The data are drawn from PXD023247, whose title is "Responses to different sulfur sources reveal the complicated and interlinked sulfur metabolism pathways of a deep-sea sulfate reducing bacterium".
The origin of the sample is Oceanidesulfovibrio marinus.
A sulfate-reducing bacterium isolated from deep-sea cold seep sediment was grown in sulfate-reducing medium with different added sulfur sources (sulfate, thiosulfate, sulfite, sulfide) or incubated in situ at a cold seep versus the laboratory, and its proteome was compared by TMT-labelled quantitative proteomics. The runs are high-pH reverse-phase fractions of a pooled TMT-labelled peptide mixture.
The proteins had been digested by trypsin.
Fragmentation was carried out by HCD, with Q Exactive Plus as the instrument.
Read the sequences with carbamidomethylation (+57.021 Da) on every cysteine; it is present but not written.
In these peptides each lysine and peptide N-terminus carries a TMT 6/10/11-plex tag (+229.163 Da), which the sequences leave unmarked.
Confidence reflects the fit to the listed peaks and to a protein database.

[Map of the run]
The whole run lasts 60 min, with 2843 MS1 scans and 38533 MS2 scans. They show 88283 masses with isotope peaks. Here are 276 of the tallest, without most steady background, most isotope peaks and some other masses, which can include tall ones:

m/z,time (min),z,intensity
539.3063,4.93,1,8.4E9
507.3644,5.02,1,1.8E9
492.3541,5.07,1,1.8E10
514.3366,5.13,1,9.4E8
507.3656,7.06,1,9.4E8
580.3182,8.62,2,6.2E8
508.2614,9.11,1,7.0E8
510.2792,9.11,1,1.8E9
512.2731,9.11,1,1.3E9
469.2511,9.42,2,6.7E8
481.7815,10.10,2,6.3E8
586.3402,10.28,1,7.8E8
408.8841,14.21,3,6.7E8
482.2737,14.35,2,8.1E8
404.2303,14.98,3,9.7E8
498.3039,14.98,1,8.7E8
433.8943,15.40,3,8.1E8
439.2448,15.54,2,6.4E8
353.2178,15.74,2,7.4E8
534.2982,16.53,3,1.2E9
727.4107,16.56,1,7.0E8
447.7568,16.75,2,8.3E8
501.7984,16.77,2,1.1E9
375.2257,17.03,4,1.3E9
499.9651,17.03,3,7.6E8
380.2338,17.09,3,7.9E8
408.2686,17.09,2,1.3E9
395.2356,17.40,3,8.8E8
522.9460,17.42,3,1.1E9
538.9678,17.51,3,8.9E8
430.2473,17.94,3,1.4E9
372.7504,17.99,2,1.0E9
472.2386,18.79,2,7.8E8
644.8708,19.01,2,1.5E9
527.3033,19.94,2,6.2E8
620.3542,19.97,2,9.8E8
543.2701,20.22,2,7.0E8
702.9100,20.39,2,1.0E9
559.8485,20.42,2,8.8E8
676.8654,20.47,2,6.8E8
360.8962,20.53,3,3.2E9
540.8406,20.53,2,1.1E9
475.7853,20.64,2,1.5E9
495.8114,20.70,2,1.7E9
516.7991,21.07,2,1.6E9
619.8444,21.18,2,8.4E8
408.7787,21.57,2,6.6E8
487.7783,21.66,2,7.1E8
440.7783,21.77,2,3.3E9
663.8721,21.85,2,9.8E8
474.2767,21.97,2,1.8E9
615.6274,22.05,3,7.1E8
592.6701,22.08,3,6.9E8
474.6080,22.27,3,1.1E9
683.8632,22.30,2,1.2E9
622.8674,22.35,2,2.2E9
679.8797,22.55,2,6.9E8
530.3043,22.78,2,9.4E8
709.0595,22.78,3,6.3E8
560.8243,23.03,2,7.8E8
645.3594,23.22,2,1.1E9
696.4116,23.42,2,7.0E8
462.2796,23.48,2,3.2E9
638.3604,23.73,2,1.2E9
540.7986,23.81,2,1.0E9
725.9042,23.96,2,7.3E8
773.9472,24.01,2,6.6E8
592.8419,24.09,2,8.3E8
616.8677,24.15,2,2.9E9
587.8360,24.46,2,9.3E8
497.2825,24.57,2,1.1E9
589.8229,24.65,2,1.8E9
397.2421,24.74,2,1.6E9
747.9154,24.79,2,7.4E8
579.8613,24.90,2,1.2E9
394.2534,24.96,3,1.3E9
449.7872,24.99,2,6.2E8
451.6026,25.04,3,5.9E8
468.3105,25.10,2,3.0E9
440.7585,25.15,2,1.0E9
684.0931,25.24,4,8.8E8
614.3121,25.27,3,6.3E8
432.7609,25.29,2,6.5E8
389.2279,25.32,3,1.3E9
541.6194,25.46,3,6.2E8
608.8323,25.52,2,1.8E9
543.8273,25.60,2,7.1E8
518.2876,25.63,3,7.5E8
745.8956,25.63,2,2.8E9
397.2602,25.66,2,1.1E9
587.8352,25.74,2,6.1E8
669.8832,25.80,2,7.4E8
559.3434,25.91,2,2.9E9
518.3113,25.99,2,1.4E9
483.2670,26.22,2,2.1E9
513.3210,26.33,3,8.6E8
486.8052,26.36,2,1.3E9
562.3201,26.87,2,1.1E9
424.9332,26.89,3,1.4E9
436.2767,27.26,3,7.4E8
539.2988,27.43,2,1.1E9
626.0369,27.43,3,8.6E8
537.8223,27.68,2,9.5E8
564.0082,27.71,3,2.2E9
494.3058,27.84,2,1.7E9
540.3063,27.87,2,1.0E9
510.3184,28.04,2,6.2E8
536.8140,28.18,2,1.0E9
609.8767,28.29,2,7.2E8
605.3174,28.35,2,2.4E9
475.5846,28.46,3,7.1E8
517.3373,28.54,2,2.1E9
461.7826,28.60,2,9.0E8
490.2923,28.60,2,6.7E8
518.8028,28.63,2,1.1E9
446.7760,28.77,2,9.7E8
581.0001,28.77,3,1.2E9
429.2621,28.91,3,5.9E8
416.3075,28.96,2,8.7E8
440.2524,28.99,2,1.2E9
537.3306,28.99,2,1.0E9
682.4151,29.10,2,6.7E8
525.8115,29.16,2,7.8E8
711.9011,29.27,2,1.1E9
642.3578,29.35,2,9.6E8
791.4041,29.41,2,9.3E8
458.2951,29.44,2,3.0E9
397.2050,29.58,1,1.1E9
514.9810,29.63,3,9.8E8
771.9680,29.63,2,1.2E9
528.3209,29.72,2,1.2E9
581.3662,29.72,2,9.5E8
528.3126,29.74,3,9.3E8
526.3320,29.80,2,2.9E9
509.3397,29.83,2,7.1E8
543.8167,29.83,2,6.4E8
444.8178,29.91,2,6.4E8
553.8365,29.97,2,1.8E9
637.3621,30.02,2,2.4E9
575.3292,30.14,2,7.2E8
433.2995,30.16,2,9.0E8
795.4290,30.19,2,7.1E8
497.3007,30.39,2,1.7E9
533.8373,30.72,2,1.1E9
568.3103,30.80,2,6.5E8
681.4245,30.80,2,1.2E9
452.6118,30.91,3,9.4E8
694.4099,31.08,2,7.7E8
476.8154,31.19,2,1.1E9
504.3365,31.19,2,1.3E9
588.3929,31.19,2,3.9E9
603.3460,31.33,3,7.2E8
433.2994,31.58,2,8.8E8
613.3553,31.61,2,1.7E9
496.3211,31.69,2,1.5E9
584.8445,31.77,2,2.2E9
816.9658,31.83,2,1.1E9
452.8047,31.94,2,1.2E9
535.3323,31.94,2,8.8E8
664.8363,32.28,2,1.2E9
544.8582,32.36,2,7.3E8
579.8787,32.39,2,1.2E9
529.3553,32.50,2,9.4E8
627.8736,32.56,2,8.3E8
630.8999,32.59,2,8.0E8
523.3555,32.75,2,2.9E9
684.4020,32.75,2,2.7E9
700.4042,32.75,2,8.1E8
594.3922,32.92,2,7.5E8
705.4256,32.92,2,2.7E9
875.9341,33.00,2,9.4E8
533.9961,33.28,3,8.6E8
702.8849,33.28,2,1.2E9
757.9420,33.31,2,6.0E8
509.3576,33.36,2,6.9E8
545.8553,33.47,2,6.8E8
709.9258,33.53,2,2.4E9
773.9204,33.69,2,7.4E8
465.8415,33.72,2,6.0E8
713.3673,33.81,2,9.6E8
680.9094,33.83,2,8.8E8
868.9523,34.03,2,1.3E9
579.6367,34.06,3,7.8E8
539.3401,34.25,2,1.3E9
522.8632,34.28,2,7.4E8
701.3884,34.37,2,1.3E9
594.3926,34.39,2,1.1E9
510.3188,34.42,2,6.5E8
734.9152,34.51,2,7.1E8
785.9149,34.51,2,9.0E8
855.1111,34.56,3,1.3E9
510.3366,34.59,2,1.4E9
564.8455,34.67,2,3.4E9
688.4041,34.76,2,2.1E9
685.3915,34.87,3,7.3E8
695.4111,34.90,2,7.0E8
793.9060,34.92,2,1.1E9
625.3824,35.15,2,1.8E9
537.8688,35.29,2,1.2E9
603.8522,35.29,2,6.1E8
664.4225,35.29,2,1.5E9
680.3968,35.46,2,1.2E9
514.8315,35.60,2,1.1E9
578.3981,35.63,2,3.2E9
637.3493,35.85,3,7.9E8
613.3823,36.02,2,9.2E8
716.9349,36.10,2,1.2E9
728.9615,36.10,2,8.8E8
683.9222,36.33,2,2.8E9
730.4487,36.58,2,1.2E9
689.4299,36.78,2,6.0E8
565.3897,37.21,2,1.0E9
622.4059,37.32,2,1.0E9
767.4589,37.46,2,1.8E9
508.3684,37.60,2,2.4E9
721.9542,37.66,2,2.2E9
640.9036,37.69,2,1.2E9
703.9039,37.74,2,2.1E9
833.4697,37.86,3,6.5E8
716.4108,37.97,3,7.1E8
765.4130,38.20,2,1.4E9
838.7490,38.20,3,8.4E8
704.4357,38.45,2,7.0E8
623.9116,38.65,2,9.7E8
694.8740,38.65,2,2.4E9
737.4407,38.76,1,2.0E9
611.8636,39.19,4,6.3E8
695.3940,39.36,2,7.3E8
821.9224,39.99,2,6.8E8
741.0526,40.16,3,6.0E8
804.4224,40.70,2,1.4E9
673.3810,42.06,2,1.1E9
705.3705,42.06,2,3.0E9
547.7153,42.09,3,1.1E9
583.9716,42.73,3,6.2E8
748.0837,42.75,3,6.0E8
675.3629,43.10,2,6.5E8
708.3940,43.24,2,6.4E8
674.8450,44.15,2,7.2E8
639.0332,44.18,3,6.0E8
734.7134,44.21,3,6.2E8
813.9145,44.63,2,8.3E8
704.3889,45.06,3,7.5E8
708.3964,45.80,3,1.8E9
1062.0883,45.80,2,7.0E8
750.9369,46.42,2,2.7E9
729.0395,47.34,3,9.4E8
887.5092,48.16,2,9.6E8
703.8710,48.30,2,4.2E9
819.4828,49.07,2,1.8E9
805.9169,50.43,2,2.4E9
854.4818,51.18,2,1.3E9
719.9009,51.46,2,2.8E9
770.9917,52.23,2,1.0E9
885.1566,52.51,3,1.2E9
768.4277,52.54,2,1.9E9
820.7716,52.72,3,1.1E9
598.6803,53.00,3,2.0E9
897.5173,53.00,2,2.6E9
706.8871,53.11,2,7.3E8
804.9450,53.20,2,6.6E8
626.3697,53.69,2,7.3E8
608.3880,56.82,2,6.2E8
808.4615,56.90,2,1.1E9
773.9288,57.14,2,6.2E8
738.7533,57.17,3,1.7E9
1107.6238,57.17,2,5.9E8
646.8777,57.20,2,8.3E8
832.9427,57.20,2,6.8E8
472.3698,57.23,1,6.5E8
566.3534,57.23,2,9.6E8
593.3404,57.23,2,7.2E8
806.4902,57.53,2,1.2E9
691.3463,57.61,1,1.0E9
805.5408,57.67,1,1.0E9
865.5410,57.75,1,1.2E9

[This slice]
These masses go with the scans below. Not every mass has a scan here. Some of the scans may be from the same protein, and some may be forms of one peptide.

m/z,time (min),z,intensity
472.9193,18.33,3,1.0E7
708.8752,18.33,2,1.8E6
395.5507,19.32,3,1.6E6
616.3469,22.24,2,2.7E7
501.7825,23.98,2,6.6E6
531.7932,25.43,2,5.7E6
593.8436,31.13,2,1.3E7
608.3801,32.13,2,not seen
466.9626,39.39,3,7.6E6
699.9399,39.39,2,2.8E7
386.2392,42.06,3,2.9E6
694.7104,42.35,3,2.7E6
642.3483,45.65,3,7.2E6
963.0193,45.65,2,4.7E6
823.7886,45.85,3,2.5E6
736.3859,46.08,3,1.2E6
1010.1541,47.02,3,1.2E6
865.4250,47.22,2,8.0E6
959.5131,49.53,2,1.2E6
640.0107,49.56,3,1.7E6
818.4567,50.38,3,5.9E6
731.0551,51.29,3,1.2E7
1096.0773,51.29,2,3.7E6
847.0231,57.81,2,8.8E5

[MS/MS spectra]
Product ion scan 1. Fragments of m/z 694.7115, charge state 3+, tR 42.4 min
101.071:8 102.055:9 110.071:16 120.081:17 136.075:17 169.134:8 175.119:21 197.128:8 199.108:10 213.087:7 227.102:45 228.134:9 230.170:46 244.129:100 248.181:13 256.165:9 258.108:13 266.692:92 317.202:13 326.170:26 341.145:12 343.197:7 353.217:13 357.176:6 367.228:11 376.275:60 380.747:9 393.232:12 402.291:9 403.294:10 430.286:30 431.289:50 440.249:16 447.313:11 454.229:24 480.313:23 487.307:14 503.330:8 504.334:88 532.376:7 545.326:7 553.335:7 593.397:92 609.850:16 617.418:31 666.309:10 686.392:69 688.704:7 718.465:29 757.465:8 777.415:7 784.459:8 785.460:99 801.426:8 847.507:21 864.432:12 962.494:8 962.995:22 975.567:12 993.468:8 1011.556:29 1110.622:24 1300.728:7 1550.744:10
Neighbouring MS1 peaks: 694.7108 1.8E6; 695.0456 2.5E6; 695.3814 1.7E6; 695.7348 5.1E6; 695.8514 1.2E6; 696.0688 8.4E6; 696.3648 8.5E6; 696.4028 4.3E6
Peaks accounted for: 266.692 y2^2+, 230.170 cleaved tag, 175.119 y1, 136.075 imm Y, 609.850 y8^2+, 393.232 b1, 864.432 b5, 1550.744 b11, 102.055 imm E, 380.747 y4^2+, 993.468 b6, 532.376 y2, 688.704 parent-H2O^3+, 545.326 y7^2+
Rank 1: YNIEN(deam)ELSELDKR (20%); YN(deam)IENELSELDKR (5%)
The peaks do not settle the modification site.
From: ATP synthase subunit b (atpF, A0A6P1ZK30), if the peptide is right

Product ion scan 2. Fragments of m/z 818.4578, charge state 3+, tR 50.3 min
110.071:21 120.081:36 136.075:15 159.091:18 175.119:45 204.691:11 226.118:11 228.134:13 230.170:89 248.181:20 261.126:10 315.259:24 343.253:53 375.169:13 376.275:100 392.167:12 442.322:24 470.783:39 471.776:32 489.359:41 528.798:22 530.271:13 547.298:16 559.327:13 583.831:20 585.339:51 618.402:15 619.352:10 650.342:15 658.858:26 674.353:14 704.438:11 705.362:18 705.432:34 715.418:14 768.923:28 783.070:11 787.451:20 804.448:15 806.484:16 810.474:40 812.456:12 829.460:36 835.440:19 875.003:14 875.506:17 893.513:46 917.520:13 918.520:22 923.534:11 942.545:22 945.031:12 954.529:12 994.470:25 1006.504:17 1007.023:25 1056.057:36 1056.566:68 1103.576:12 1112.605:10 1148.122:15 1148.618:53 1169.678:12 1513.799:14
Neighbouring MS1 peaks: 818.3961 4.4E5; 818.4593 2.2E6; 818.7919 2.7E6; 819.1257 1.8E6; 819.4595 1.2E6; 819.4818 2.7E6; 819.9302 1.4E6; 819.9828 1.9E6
Peaks accounted for: 230.170 cleaved tag, 1056.566 y21^2+ iso1, 343.253 b1, 175.119 y1, 470.783 b7^2+, 120.081 imm F, 1056.057 y21^2+, 768.923 b13^2+, 442.322 b2, 315.259 a1, 918.520 b16^2+, 583.831 b9^2+, 705.362 y7, 875.506 b15^2+ iso1, 547.298 y5, 1513.799 y15, 875.003 b15^2+, 530.271 y5-NH3, 917.520 y9, 1103.576 y11, 812.456 parent-H2O^3+, 945.031 b17-H2O^2+, 923.534 b7-NH3, 226.118 int APG, 619.352 b10^2+
Rank 1: IVGGPMRPEALGEVLSAPGAFR (99%)
From: Leucine-binding protein domain-containing protein (E8L03_14930, A0ABX6NIV5)

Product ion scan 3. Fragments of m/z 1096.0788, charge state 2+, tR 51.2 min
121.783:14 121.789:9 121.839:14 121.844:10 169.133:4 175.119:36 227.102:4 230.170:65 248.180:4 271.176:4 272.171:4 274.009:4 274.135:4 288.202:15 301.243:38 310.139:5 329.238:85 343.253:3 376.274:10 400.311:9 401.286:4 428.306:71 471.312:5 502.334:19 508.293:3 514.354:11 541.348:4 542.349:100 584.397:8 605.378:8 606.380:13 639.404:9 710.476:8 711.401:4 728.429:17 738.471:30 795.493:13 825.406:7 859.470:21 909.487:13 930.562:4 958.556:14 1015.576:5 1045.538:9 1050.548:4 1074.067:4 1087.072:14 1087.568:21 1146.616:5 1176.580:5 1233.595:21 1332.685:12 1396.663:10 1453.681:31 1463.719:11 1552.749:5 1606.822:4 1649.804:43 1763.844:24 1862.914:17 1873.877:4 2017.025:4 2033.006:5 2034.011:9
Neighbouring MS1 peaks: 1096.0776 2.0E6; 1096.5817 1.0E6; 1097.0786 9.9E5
Peaks accounted for: 542.349 b3, 329.238 b1, 428.306 b2, 230.170 cleaved tag, 1649.804 y15, 301.243 a1, 175.119 y1, 1453.681 y13, 738.471 b5, 1763.844 y16, 859.470 y7, 1233.595 y11, 1087.568 parent-NH3^2+, 502.334 y4, 1862.914 y17, 728.429 y6, 288.202 y2, 958.556 b7, 1087.072 parent-H2O^2+, 795.493 b6, 1332.685 b11, 1463.719 b12, 514.354 a3, 1396.663 y12, 1045.538 y9, 639.404 b4, 400.311 a2, 710.476 a5, 825.406 y15^2+, 1146.616 b9, 1176.580 y10, 1015.576 b8, 1552.749 y14, 227.102 int PE, 930.562 a7, 711.401 y6-NH3, 271.176 y2-NH3, 401.286 y3, 2017.025 b17
Rank 1: VVNPVGYGMGEMPETILR (99%)
From: UDP-N-acetylmuramoyl-L-alanyl-D-glutamate--2,6-diaminopimelate ligase (murE, A0ABX6NE43)

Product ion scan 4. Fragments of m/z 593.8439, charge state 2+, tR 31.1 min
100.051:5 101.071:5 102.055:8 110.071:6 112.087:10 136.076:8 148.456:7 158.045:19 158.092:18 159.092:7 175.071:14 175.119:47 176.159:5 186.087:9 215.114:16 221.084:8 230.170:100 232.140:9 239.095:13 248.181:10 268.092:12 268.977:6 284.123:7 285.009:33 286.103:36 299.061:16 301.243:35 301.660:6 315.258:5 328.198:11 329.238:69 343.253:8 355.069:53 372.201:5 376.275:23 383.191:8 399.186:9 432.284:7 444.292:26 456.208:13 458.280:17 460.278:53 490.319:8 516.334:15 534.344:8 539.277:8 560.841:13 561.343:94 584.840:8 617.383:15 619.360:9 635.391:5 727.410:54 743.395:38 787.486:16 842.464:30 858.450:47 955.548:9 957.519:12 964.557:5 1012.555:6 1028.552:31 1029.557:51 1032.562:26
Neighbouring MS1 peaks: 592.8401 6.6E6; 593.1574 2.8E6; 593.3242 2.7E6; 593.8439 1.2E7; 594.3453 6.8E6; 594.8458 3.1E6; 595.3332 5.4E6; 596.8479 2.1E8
Peaks accounted for: 230.170 cleaved tag, 329.238 b1, 727.410 y7, 460.278 b2, 175.119 y1, 858.450 y8, 743.395 b5, 301.243 a1, 842.464 b6, 444.292 y4, 158.092 y1-NH3, 215.114 y2-NH3, 328.198 y3-NH3, 112.087 imm R-NH3, 232.140 y2, 955.548 b7, 584.840 parent-H2O^2+, 102.055 imm E, 383.191 int PGEV, 284.123 int PGE, 432.284 a2
Rank 1: VMPGEVIGR (99%)
From: M23 family metallopeptidase (DQK91_11900, A0A6P1ZF90)

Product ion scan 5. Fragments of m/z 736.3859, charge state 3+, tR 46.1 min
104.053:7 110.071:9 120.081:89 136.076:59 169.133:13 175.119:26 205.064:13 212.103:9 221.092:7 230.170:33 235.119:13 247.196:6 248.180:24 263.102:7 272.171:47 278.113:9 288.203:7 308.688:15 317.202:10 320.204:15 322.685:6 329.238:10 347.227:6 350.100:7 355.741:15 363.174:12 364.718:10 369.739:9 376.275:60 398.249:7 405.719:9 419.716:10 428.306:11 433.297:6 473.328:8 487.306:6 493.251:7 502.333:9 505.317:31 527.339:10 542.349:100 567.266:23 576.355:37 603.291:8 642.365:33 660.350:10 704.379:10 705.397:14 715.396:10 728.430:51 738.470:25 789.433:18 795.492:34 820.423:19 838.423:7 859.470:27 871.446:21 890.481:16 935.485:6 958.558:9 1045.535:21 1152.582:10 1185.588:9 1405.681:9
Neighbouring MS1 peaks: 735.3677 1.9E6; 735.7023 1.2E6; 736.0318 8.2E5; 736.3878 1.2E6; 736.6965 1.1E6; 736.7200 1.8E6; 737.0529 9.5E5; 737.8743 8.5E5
Against scan 3, the neutral mass is about 15.99 Da heavier. Shared peaks include that scan's b6, b7, y1, y2, y4, y6, y7 and y9.
Peaks accounted for: 542.349 b3, 136.076 imm Y, 728.430 y6, 795.492 b6, 230.170 cleaved tag, 859.470 y7, 175.119 y1, 738.470 b5, 1045.535 y9, 428.306 b2, 364.718 y6^2+, 329.238 b1, 1405.681 y13-CH4SO, 502.333 y4, 278.113 int GYG, 958.558 b7, 1185.588 y11-CH4SO, 104.053 imm M, 288.203 y2
Rank 1: VVNPVGYGM(ox)GEMPETILR (99%)
From: UDP-N-acetylmuramoyl-L-alanyl-D-glutamate--2,6-diaminopimelate ligase (murE, A0ABX6NE43)

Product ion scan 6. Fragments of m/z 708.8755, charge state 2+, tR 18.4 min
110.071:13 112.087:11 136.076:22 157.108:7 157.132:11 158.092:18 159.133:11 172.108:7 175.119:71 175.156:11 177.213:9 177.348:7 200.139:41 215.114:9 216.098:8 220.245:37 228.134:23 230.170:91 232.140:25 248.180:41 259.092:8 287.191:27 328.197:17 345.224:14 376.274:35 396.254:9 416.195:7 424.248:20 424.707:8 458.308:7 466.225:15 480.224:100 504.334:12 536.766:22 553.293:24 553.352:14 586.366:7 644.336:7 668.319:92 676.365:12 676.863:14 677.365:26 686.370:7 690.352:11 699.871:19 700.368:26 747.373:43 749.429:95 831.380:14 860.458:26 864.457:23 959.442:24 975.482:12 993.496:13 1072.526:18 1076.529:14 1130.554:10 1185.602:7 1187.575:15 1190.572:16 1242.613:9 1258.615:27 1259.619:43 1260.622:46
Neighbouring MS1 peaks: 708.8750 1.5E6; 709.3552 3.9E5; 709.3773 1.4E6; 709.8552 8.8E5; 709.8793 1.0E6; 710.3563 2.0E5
Peaks accounted for: 480.224 b6^2+, 749.429 y6, 668.319 b4, 230.170 cleaved tag, 175.119 y1, 287.191 b1, 700.368 parent-NH3^2+, 232.140 y2, 959.442 b6, 553.293 b3, 864.457 y7, 536.766 b7^2+, 136.076 imm Y, 424.248 b2, 699.871 parent-H2O^2+, 1072.526 b7, 158.092 y1-NH3, 328.197 y3-NH3, 345.224 y3, 831.380 b5, 110.071 imm H, 993.496 y8, 975.482 y8-H2O, 112.087 imm R-NH3, 1130.554 y9, 215.114 y2-NH3, 396.254 a2, 1185.602 b8, 157.108 y1-H2O, 416.195 b5^2+, 586.366 y5, 458.308 y4
Rank 1: GHEDYQIIGR (99%)
From: UDP-N-acetylmuramoyl-L-alanyl-D-glutamate--2,6-diaminopimelate ligase (murE, A0ABX6NE43)

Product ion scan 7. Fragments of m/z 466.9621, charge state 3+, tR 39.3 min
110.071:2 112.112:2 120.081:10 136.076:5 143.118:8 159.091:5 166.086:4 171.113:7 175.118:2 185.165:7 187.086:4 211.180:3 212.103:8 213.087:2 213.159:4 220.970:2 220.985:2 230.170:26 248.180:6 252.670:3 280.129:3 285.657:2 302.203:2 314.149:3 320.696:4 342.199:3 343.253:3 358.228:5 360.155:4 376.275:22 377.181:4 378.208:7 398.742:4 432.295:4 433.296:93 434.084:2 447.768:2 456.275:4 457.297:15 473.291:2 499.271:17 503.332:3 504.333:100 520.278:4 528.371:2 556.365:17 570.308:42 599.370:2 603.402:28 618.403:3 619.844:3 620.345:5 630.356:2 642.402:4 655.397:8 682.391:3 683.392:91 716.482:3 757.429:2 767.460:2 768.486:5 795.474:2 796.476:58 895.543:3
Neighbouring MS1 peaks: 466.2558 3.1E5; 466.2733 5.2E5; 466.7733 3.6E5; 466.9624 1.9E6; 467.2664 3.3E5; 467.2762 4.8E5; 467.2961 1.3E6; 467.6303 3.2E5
Peaks accounted for: 504.333 y3, 433.296 y2, 683.392 b5, 796.476 b6, 570.308 b4, 603.402 y4, 230.170 cleaved tag, 376.275 y1, 499.271 b3, 143.118 int VA-CO, 655.397 a5, 185.165 int LV-CO, 171.113 int VA, 213.159 int LV, 716.482 y5, 252.670 y3^2+, 895.543 b7, 302.203 y4^2+
Rank 1: PGDALLVAGK (99%)
From: UDP-N-acetylmuramoyl-L-alanyl-D-glutamate--2,6-diaminopimelate ligase (murE, A0ABX6NE43)

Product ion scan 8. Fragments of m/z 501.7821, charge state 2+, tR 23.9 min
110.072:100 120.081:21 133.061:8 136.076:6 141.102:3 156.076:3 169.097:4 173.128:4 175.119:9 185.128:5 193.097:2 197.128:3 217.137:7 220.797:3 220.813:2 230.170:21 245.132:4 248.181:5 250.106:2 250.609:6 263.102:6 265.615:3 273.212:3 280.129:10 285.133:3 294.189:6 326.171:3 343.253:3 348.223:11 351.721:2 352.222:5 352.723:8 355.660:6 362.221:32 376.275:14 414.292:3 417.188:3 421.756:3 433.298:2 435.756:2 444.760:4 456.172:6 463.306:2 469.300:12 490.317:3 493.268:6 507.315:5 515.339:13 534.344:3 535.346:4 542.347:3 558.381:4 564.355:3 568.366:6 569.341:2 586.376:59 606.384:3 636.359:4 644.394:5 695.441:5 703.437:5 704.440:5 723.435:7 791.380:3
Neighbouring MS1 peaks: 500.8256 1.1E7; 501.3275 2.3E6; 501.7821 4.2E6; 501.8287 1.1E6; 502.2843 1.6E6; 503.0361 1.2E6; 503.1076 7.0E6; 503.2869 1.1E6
Peaks accounted for: 110.072 imm H, 586.376 b4, 362.221 b5^2+, 120.081 imm F, 230.170 cleaved tag, 515.339 b3, 280.129 y2, 133.061 y1, 723.435 b5, 263.102 y2-NH3, 568.366 b4-H2O, 493.268 parent-NH3^2+, 695.441 a5, 558.381 a4, 285.133 int HF, 414.292 b2, 343.253 b1, 417.188 y3, 435.756 b6^2+
Rank 1: LATAHFN (95%)
From: UDP-N-acetylmuramoyl-L-alanyl-D-glutamate--2,6-diaminopimelate ligase (murE, A0ABX6NE43)

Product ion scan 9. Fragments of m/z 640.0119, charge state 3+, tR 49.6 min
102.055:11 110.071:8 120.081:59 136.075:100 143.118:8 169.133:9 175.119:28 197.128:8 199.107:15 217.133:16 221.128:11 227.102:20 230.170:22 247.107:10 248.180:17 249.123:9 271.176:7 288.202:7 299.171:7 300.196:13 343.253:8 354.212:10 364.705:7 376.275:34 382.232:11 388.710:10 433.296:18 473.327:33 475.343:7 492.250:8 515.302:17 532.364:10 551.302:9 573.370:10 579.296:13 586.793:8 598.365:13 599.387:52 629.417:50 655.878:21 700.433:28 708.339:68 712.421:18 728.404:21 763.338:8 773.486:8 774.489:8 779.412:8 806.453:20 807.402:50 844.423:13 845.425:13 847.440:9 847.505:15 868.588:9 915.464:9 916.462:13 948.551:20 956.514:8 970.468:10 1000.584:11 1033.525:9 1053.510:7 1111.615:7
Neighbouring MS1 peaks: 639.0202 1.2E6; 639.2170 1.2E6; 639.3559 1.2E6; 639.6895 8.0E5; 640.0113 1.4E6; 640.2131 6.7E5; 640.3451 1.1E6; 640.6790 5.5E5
Peaks accounted for: 136.075 imm Y, 708.339 b4, 120.081 imm F, 599.387 y5, 807.402 b5, 175.119 y1, 700.433 y6, 230.170 cleaved tag, 948.551 y8, 847.505 y7, 199.107 int TP, 300.196 y5^2+, 579.296 b3, 102.055 imm E, 221.128 int TF-CO, 970.468 b6, 249.123 int TF, 551.302 a3, 779.412 a5, 1111.615 y9, 288.202 y2, 271.176 y2-NH3, 1053.510 b7-H2O
Rank 1: GYEEVYTFTPTILR (99%)
From: M23 family metallopeptidase (DQK91_11900, A0A6P1ZF90)
Looks chimeric with: DAVVDDAPETVTALLR, 3+, precursor 638.69. Ions: 515.302 b3, 573.370 y5, 773.486 y7, 844.423 b6, 915.464 b7

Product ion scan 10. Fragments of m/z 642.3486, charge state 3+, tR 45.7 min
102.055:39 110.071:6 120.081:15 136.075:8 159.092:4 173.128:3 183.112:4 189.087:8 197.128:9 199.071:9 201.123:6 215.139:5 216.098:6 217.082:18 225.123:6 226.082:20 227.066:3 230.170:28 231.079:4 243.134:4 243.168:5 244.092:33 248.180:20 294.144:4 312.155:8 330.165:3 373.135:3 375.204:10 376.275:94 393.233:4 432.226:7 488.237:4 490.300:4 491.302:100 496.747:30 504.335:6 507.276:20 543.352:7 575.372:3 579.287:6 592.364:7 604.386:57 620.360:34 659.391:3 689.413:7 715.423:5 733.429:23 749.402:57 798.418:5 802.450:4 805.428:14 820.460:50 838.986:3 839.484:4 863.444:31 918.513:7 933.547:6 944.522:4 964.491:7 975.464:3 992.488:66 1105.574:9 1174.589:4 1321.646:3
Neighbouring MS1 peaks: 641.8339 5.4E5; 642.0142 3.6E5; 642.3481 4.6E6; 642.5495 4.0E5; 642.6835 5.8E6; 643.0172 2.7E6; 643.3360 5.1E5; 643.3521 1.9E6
Peaks accounted for: 491.302 y2, 376.275 y1, 992.488 b6, 604.386 y3, 749.402 b4, 820.460 y5, 102.055 imm E, 620.360 b3, 244.092 int EN, 863.444 b5, 230.170 cleaved tag, 733.429 y4, 507.276 b2, 226.082 int EN-H2O, 217.082 int SE, 199.071 int SE-H2O, 1105.574 b7, 189.087 int SE-CO, 136.075 imm Y, 312.155 int ELS-H2O, 964.491 a6, 592.364 a3, 225.123 int IE-H2O, 201.123 int LS, 933.547 y6, 216.098 int EN-CO, 215.139 int IE-CO, 715.423 y4-H2O, 1174.589 b8-H2O, 243.134 int IE, 183.112 int LS-H2O, 393.233 b1, 802.450 y5-H2O, 330.165 int ELS, 975.464 b6-NH3, 373.135 int ENE, 173.128 int LS-CO, 1321.646 b9
Rank 1: YNIENELSELDK (99%)
From: ATP synthase subunit b (atpF, A0A6P1ZK30)

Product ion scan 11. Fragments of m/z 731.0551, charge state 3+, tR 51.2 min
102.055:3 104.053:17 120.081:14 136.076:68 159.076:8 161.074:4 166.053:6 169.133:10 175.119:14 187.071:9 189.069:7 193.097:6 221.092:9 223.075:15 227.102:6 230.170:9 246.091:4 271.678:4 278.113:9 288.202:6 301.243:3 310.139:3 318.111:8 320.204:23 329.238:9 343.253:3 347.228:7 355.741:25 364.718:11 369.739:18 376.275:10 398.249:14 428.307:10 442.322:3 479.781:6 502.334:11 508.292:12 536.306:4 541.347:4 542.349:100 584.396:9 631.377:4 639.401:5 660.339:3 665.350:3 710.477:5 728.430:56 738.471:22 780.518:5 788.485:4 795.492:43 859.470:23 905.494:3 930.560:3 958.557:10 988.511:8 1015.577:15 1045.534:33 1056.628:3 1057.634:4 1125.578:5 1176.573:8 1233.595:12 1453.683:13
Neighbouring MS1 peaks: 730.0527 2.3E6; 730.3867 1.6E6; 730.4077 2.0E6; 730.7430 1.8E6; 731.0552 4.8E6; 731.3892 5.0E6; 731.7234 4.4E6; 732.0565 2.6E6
The same neutral mass as scan 3, at another charge and at about the same time. Recurring here: scan 3's y2, y4, y6, y7, y9, y10, y11 and y13.
Peaks accounted for: 542.349 b3, 136.076 imm Y, 728.430 y6, 795.492 b6, 1045.534 y9, 859.470 y7, 738.471 b5, 104.053 imm M, 1015.577 b8, 175.119 y1, 1453.683 y13, 1233.595 y11, 502.334 y4, 364.718 y6^2+, 428.307 b2, 958.557 b7, 230.170 cleaved tag, 278.113 int GYG, 329.238 b1, 221.092 int GY, 187.071 int GE, 318.111 int MGE, 988.511 y8, 159.076 int GE-CO, 1176.573 y10, 189.069 int GM, 288.202 y2, 227.102 int PE, 193.097 int GY-CO, 639.401 b4, 710.477 a5, 246.091 int GMG, 161.074 int GM-CO, 631.377 y5, 102.055 imm E, 930.560 a7, 301.243 a1
Rank 1: VVNPVGYGMGEMPETILR (99%)
From: UDP-N-acetylmuramoyl-L-alanyl-D-glutamate--2,6-diaminopimelate ligase (murE, A0ABX6NE43)
Looks chimeric with: LAGLPVFEPATAQECK, 3+, precursor 730.41. Ions: 376.275 y1, 536.306 y2, 584.396 b4, 665.350 y3, 780.518 b6, 1056.628 b8

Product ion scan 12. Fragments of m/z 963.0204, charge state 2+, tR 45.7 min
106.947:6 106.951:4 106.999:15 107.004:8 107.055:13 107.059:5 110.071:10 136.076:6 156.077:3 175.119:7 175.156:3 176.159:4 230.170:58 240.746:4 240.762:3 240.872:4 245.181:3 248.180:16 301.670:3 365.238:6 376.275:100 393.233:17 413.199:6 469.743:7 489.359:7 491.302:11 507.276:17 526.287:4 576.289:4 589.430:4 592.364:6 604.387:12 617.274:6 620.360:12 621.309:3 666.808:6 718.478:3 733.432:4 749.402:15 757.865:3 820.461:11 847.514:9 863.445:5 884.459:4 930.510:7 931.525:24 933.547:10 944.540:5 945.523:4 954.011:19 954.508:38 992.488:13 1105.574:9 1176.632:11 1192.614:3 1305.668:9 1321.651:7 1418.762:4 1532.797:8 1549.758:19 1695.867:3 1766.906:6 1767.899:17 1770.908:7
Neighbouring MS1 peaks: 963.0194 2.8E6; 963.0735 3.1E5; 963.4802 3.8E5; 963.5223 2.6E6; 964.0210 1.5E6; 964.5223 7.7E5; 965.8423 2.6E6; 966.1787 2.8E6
The same neutral mass as scan 10, at another charge and at about the same time. Recurring here: that scan's b7, b9, y1, y2, y3, y4, y5 and y6.
Peaks accounted for: 376.275 y1, 230.170 cleaved tag, 954.508 parent-NH3^2+, 954.011 parent-H2O^2+, 1549.758 b11, 393.233 b1, 507.276 b2, 749.402 b4, 992.488 b6, 604.387 y3, 620.360 b3, 491.302 y2, 820.461 y5, 1176.632 y8, 933.547 y6, 1305.668 y9, 1105.574 b7, 1532.797 y11, 1321.651 b9, 365.238 a1, 136.076 imm Y, 592.364 a3, 863.445 b5, 733.432 y4, 1418.762 y10, 1192.614 b8
Rank 1: YNIENELSELDK (99%)
From: ATP synthase subunit b (atpF, A0A6P1ZK30)

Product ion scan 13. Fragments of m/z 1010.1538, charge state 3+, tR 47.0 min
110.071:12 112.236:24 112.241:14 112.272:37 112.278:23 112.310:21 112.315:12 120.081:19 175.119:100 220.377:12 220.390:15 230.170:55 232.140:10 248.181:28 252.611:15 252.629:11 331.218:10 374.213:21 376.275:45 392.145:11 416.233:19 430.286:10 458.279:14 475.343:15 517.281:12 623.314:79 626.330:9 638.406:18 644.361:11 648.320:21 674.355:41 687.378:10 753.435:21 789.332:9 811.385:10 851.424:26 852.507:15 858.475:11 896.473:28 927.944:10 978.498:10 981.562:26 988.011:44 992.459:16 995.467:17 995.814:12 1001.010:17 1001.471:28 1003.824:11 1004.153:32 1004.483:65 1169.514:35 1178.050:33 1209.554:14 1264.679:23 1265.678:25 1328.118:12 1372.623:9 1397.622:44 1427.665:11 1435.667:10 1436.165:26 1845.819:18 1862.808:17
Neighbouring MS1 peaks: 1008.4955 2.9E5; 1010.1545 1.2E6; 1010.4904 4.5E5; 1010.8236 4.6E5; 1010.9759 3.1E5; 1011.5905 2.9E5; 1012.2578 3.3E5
Peaks accounted for: -
Rank 1: unidentified
Several fragments fit a peptide of similar m/z: GETMYGWDIDAYVDR, 2+, precursor 1010.47. Ions: 175.119 y1, 416.233 b2, 517.281 b3, 623.314 y5, 648.320 b4, 811.385 b5, 851.424 y7, 1169.514 b8, 1209.554 y10, 1372.623 y11, 1397.622 b10, 1845.819 b14

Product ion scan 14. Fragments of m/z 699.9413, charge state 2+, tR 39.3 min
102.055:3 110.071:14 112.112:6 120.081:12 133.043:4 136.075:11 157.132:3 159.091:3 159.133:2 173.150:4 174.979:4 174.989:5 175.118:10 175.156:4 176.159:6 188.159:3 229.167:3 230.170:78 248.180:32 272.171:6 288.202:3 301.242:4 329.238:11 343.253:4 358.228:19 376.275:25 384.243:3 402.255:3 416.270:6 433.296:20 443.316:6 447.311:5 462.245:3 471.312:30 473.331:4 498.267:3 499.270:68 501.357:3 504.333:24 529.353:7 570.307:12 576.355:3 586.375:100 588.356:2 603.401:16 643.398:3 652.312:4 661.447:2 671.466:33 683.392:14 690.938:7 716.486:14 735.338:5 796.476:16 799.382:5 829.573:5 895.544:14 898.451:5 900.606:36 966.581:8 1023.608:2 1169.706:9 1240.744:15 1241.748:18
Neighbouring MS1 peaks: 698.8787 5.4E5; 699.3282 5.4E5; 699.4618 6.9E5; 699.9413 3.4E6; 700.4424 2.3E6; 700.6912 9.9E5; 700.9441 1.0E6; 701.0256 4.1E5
The same neutral mass as scan 7, in a different charge state and at about the same time. Shared peaks include that scan's b5, b6, b7, y1, y2, y3, y4 and y5.
Peaks accounted for: 586.375 y4-NH3, 230.170 cleaved tag, 499.270 b3, 900.606 y7, 376.275 y1, 504.333 y3, 433.296 y2, 603.401 y4, 796.476 b6, 895.544 b7, 716.486 y5, 683.392 b5, 570.307 b4, 966.581 b8, 690.938 parent-H2O^2+, 416.270 y2-NH3, 829.573 y6, 384.243 b2, 1023.608 b9
Rank 1: PGDALLVAGK (99%)
From: UDP-N-acetylmuramoyl-L-alanyl-D-glutamate--2,6-diaminopimelate ligase (murE, A0ABX6NE43)

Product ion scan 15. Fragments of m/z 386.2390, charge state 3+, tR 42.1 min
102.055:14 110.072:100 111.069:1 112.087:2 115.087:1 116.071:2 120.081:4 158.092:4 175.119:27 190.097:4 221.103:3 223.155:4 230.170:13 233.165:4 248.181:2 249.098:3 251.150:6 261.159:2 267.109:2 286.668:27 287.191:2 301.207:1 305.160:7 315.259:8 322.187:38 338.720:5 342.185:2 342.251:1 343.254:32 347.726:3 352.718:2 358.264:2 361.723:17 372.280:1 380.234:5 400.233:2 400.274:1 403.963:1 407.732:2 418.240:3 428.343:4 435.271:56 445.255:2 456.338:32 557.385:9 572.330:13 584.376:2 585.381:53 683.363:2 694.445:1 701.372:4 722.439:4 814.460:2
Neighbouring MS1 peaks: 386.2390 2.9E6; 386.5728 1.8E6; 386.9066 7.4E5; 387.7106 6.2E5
Peaks accounted for: 110.072 imm H, 435.271 y3, 585.381 b3, 322.187 y2, 343.254 b1, 456.338 b2, 286.668 y4^2+, 175.119 y1, 361.723 b4^2+, 102.055 imm E, 572.330 y4, 230.170 cleaved tag, 557.385 a3, 315.259 a1, 305.160 y2-NH3, 251.150 int HL, 380.234 parent-H2O^3+, 722.439 b4, 158.092 y1-NH3, 223.155 int HL-CO, 233.165 int LF-CO, 428.343 a2, 120.081 imm F, 701.372 y5, 249.098 int EH-H2O, 418.240 y3-NH3, 112.087 imm R-NH3, 261.159 int LF, 407.732 y6^2+, 342.185 y5-H2O^2+, 814.460 y6, 267.109 int EH, 683.363 y5-H2O, 352.718 b4-H2O^2+, 694.445 a4
Rank 1: LLEHLFR (99%)
From: UDP-N-acetylmuramoyl-L-alanyl-D-glutamate--2,6-diaminopimelate ligase (murE, A0ABX6NE43)

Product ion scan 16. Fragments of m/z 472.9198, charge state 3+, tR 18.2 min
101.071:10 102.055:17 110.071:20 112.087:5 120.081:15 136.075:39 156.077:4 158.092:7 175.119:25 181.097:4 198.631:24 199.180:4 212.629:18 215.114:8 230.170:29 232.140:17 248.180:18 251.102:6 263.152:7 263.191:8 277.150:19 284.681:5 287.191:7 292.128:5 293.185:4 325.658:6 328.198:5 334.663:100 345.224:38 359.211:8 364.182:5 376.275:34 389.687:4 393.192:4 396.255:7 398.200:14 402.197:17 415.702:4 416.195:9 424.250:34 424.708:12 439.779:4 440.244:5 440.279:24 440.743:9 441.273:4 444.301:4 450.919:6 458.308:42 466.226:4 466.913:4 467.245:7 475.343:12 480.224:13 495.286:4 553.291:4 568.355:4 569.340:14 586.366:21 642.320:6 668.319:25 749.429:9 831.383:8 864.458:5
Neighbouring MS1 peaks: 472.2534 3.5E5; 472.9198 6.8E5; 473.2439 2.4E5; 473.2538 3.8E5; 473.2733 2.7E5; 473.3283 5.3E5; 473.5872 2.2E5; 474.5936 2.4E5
Same neutral mass as scan 6, in a different charge state and at about the same time. Shared peaks include that scan's b6^2+, y1, y2, y3, y4, y5, y6 and y7.
Peaks accounted for: 334.663 b4^2+, 458.308 y4, 136.075 imm Y, 345.224 y3, 424.250 b2, 230.170 cleaved tag, 668.319 b4, 175.119 y1, 586.366 y5, 110.071 imm H, 277.150 b3^2+, 212.629 b2^2+, 232.140 y2, 102.055 imm E, 569.340 y5-NH3, 480.224 b6^2+, 101.071 imm Q, 749.429 y6, 416.195 b5^2+, 831.383 b5, 215.114 y2-NH3, 287.191 b1, 158.092 y1-NH3, 396.255 a2, 467.245 parent-NH3^3+, 325.658 b4-H2O^2+, 864.458 y7, 112.087 imm R-NH3, 328.198 y3-NH3, 292.128 int YQ, 553.291 b3, 466.913 parent-H2O^3+
Rank 1: GHEDYQIIGR (99%)
From: UDP-N-acetylmuramoyl-L-alanyl-D-glutamate--2,6-diaminopimelate ligase (murE, A0ABX6NE43)

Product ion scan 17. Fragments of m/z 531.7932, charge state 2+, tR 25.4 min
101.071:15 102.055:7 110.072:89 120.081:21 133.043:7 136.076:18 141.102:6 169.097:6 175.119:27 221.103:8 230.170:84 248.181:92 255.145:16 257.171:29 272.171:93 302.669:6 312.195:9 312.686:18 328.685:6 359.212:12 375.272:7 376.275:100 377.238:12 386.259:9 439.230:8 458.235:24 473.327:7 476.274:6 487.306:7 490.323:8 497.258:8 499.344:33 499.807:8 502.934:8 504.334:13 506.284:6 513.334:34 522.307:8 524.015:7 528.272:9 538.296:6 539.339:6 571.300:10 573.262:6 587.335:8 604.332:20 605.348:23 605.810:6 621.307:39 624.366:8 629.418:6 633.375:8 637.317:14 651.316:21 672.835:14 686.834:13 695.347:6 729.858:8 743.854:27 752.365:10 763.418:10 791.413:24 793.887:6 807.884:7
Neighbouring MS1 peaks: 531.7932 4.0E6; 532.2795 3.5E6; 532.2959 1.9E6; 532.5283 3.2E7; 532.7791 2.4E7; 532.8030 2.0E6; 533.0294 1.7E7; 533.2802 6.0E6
Peaks accounted for: 272.171 y2, 230.170 cleaved tag, 175.119 y1, 791.413 b5, 458.235 y4, 605.348 b3, 120.081 imm F, 255.145 y2-NH3, 377.238 b1, 763.418 a5, 490.323 b2, 587.335 b3-H2O, 102.055 imm E, 573.262 y5
Rank 1: FIN(deam)GEPR (98%)
From: M23 family metallopeptidase (DQK91_11900, A0A6P1ZF90)

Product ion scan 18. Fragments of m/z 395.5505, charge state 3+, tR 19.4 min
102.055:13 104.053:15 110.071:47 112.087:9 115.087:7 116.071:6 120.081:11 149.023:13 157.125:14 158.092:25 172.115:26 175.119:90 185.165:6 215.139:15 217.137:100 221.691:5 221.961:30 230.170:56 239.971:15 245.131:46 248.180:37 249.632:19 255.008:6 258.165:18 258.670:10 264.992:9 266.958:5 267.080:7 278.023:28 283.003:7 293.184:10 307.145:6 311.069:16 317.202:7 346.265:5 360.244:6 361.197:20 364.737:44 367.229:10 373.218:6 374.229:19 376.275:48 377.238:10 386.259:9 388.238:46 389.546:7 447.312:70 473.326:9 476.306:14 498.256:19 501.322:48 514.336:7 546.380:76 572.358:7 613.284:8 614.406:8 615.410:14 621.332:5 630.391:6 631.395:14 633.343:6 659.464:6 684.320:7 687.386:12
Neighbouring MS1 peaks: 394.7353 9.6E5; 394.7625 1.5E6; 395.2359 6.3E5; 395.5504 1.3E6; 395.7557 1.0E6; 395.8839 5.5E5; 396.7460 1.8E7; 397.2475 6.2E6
Peaks accounted for: 175.119 y1, 230.170 cleaved tag, 501.322 b3, 110.071 imm H, 388.238 b2, 158.092 y1-NH3, 361.197 y2, 249.632 y3^2+, 498.256 y3, 687.386 b5, 112.087 imm R-NH3, 473.326 a3, 613.284 y4, 389.546 parent-H2O^3+, 317.202 b1, 684.320 y5, 572.358 b4, 360.244 a2, 307.145 y4^2+
Rank 1: SALADHWR (99%)
From: Phosphoenolpyruvate synthase (E8L03_12530, A0ABX6NJ43)

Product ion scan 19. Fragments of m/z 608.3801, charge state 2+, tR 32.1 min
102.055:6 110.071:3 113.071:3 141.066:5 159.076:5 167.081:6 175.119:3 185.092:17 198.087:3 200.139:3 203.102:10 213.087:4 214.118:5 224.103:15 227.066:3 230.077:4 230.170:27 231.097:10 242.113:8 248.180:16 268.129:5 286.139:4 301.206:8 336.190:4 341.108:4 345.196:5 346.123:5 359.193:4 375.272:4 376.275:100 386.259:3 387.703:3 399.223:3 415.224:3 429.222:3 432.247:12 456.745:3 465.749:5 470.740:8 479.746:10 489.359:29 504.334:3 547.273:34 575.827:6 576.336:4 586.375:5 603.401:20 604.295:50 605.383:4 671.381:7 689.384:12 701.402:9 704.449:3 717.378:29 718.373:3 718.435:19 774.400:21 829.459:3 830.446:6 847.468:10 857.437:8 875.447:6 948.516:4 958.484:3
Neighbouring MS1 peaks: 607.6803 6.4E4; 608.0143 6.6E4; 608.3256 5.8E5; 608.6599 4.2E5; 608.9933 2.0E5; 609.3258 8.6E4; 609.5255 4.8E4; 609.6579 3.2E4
Peaks accounted for: -
Rank 1: unknown

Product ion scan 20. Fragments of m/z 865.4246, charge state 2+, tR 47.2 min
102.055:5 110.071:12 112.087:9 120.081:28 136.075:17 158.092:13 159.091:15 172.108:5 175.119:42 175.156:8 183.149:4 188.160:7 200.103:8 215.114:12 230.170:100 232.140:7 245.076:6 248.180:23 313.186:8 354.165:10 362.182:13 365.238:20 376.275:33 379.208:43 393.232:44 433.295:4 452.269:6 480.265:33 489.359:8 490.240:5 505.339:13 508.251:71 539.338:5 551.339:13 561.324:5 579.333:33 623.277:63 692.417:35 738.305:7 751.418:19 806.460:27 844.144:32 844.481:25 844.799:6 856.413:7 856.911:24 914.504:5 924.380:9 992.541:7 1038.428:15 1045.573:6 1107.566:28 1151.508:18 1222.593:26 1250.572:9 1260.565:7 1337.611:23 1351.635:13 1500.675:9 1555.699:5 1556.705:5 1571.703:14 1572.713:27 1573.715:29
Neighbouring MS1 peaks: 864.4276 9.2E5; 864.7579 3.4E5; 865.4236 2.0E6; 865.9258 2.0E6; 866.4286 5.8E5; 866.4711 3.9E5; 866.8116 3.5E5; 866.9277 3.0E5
Peaks accounted for: 230.170 cleaved tag, 508.251 y4, 623.277 y5, 393.232 b1, 379.208 y3, 175.119 y1, 692.417 b4, 480.265 b2, 579.333 b3, 120.081 imm F, 1107.566 b7, 806.460 b5, 1222.593 b8, 856.911 parent-NH3^2+, 1337.611 y11, 365.238 a1, 1151.508 y9, 136.075 imm Y, 1038.428 y8, 159.091 imm W, 1351.635 b9, 551.339 a3, 158.092 y1-NH3, 362.182 y3-NH3, 215.114 y2-NH3, 924.380 y7, 112.087 imm R-NH3, 1250.572 y10, 738.305 y6, 232.140 y2, 856.413 parent-H2O^2+, 992.541 b6, 452.269 a2, 245.076 int DE, 561.324 b3-H2O, 102.055 imm E, 490.240 y4-H2O
Rank 1: YSVLNWDDEFGR (99%)
From: UDP-N-acetylmuramoyl-L-alanyl-D-glutamate--2,6-diaminopimelate ligase (murE, A0ABX6NE43)

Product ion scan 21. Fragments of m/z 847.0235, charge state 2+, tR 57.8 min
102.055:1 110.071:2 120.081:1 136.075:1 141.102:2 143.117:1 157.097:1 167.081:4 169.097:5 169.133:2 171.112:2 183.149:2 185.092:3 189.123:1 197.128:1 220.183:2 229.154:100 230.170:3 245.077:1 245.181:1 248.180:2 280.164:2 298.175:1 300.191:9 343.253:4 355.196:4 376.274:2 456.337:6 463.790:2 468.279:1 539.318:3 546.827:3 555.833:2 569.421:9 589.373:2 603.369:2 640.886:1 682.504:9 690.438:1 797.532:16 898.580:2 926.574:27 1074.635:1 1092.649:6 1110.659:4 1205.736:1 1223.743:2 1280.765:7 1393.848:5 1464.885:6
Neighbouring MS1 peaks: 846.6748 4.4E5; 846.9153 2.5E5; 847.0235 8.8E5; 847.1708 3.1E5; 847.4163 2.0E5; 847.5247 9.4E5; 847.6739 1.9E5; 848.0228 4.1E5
Peaks accounted for: 229.154 y2, 926.574 b6, 797.532 b5, 569.421 b3, 300.191 y3, 682.504 b4, 1280.765 b10, 1464.885 b12, 456.337 b2, 1092.649 b8-H2O, 169.097 int AP, 1393.848 b11, 1110.659 b8, 167.081 int PS-H2O, 355.196 int PSLG, 343.253 b1, 539.318 int PSLGLA, 230.170 cleaved tag, 185.092 int PS, 280.164 int PSL-H2O, 1223.743 b9, 898.580 a6, 141.102 int AP-CO, 171.112 int LG, 245.077 int DE, 1205.736 b9-H2O, 102.055 imm E, 468.279 int PSLGL, 157.097 int PS-CO, 143.117 int LG-CO, 298.175 int PSL
Rank 1: LLLLDEPSLGLAPI (80%); LLLLDEPSLGLAPL (20%)
The I/L forms fit the peaks equally well.
From: ABC transporter ATP-binding protein (DQK91_13005, A0A6P1ZEP0)

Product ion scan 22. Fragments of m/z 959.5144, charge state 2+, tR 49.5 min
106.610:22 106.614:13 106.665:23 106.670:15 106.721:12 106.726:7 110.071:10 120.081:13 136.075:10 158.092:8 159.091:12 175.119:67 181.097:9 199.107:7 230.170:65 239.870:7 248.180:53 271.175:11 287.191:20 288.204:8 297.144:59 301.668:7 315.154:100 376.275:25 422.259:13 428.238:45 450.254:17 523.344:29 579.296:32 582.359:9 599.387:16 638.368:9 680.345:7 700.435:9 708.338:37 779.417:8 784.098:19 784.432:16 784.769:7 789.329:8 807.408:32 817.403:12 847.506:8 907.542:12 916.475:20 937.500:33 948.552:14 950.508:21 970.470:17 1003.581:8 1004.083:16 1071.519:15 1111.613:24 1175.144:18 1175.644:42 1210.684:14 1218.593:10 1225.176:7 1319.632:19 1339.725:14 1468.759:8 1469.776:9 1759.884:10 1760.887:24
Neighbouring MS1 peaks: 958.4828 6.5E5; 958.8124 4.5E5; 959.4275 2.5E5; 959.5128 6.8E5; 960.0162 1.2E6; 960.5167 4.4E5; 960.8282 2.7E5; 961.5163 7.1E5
Same neutral mass as scan 9, at another charge and at about the same time. The peaks in common include scan 9's b6, y1, y2, y5, y6, y7, y8 and y9.
Peaks accounted for: 175.119 y1, 230.170 cleaved tag, 708.338 b4, 807.408 b5, 579.296 b3, 1111.613 y9, 950.508 parent-H2O^2+, 287.191 b1, 1319.632 b9, 450.254 b2, 970.470 b6, 599.387 y5, 1071.519 b7, 1339.725 y11, 948.552 y8, 1210.684 y10, 422.259 a2, 120.081 imm F, 271.175 y2-NH3, 136.075 imm Y, 1218.593 b8, 582.359 y5-NH3, 700.435 y6, 1468.759 y12, 847.506 y7, 158.092 y1-NH3, 779.417 a5, 288.204 y2, 680.345 a4
Rank 1: GYEEVYTFTPTILR (99%)
From: M23 family metallopeptidase (DQK91_11900, A0A6P1ZF90)

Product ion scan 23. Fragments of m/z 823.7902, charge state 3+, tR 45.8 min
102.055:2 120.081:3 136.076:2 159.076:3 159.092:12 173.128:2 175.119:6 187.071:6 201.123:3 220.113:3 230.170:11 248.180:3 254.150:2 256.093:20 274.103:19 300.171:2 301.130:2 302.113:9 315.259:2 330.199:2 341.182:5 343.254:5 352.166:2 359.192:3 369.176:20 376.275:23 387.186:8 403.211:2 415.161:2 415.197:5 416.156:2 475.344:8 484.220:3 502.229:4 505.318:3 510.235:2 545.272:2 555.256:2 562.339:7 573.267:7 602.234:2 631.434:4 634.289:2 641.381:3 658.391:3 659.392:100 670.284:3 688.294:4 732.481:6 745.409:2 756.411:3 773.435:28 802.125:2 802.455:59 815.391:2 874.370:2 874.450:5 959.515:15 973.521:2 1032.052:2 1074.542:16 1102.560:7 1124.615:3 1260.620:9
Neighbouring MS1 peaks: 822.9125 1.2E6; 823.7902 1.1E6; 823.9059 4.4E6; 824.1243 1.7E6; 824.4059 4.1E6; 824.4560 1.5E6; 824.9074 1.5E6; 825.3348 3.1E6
Peaks accounted for: 802.455 parent-CH4SO^3+, 230.170 cleaved tag, 175.119 y1, 343.254 b1, 120.081 imm F, 315.259 a1, 102.055 imm E
Rank 1: IVGGPM(ox)RPEALGEVLSAPGAFR (60%); RPMQDTRTMVEYSRIK (5%)
The fragments do not clearly separate these candidates.
From: Leucine-binding protein domain-containing protein (E8L03_14930, A0ABX6NIV5), if the peptide is right

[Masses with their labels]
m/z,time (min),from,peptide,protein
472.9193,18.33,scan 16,GHEDYQIIGR,murE
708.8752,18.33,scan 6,GHEDYQIIGR,murE
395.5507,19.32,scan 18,SALADHWR,Phosphoenolpyruvate synthase (A0ABX6NJ43)
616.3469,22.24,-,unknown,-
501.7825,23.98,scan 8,LATAHFN,murE
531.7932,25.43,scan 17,FIN(deam)GEPR,M23 family metallopeptidase (A0A6P1ZF90)
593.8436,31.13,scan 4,VMPGEVIGR,M23 family metallopeptidase (A0A6P1ZF90)
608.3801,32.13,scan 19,unknown,-
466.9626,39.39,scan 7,PGDALLVAGK,murE
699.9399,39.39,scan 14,PGDALLVAGK,murE
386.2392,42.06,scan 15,LLEHLFR,murE
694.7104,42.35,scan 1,YNIEN(deam)ELSELDKR (only a guess),"atpF, if the peptide is right"
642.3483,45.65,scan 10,YNIENELSELDK,atpF
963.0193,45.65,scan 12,YNIENELSELDK,atpF
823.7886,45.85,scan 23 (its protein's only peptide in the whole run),IVGGPM(ox)RPEALGEVLSAPGAFR (uncertain),"Leucine-binding protein domain-containing protein (A0ABX6NIV5), if the peptide is right (rests on one peptide)"
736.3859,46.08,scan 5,VVNPVGYGM(ox)GEMPETILR,murE
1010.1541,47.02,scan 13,unknown,-
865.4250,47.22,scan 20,YSVLNWDDEFGR,murE
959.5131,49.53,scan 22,GYEEVYTFTPTILR,M23 family metallopeptidase (A0A6P1ZF90)
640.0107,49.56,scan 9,GYEEVYTFTPTILR,M23 family metallopeptidase (A0A6P1ZF90)
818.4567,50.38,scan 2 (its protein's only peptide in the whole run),IVGGPMRPEALGEVLSAPGAFR,Leucine-binding protein domain-containing protein (A0ABX6NIV5) (rests on one peptide)
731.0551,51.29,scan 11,VVNPVGYGMGEMPETILR,murE
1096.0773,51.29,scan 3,VVNPVGYGMGEMPETILR,murE
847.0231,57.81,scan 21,LLLLDEPSLGLAPI (I or L uncertain),ABC transporter ATP-binding protein (A0A6P1ZEP0)

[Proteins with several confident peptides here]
- Scans 3, 5, 6, 7, 8, 11, 14, 15, 16 and 20: 6 peptides of UDP-N-acetylmuramoyl-L-alanyl-D-glutamate--2,6-diaminopimelate ligase (murE, A0ABX6NE43). These scans cover residues 90-96, 119-125, 231-242, 248-265 and 458-477 of its 497 residues.
- Scans 4, 9, 17 and 22: 3 peptides of M23 family metallopeptidase (DQK91_11900, A0A6P1ZF90). These scans cover residues 117-130, 198-204 and 267-275 of its 321 residues.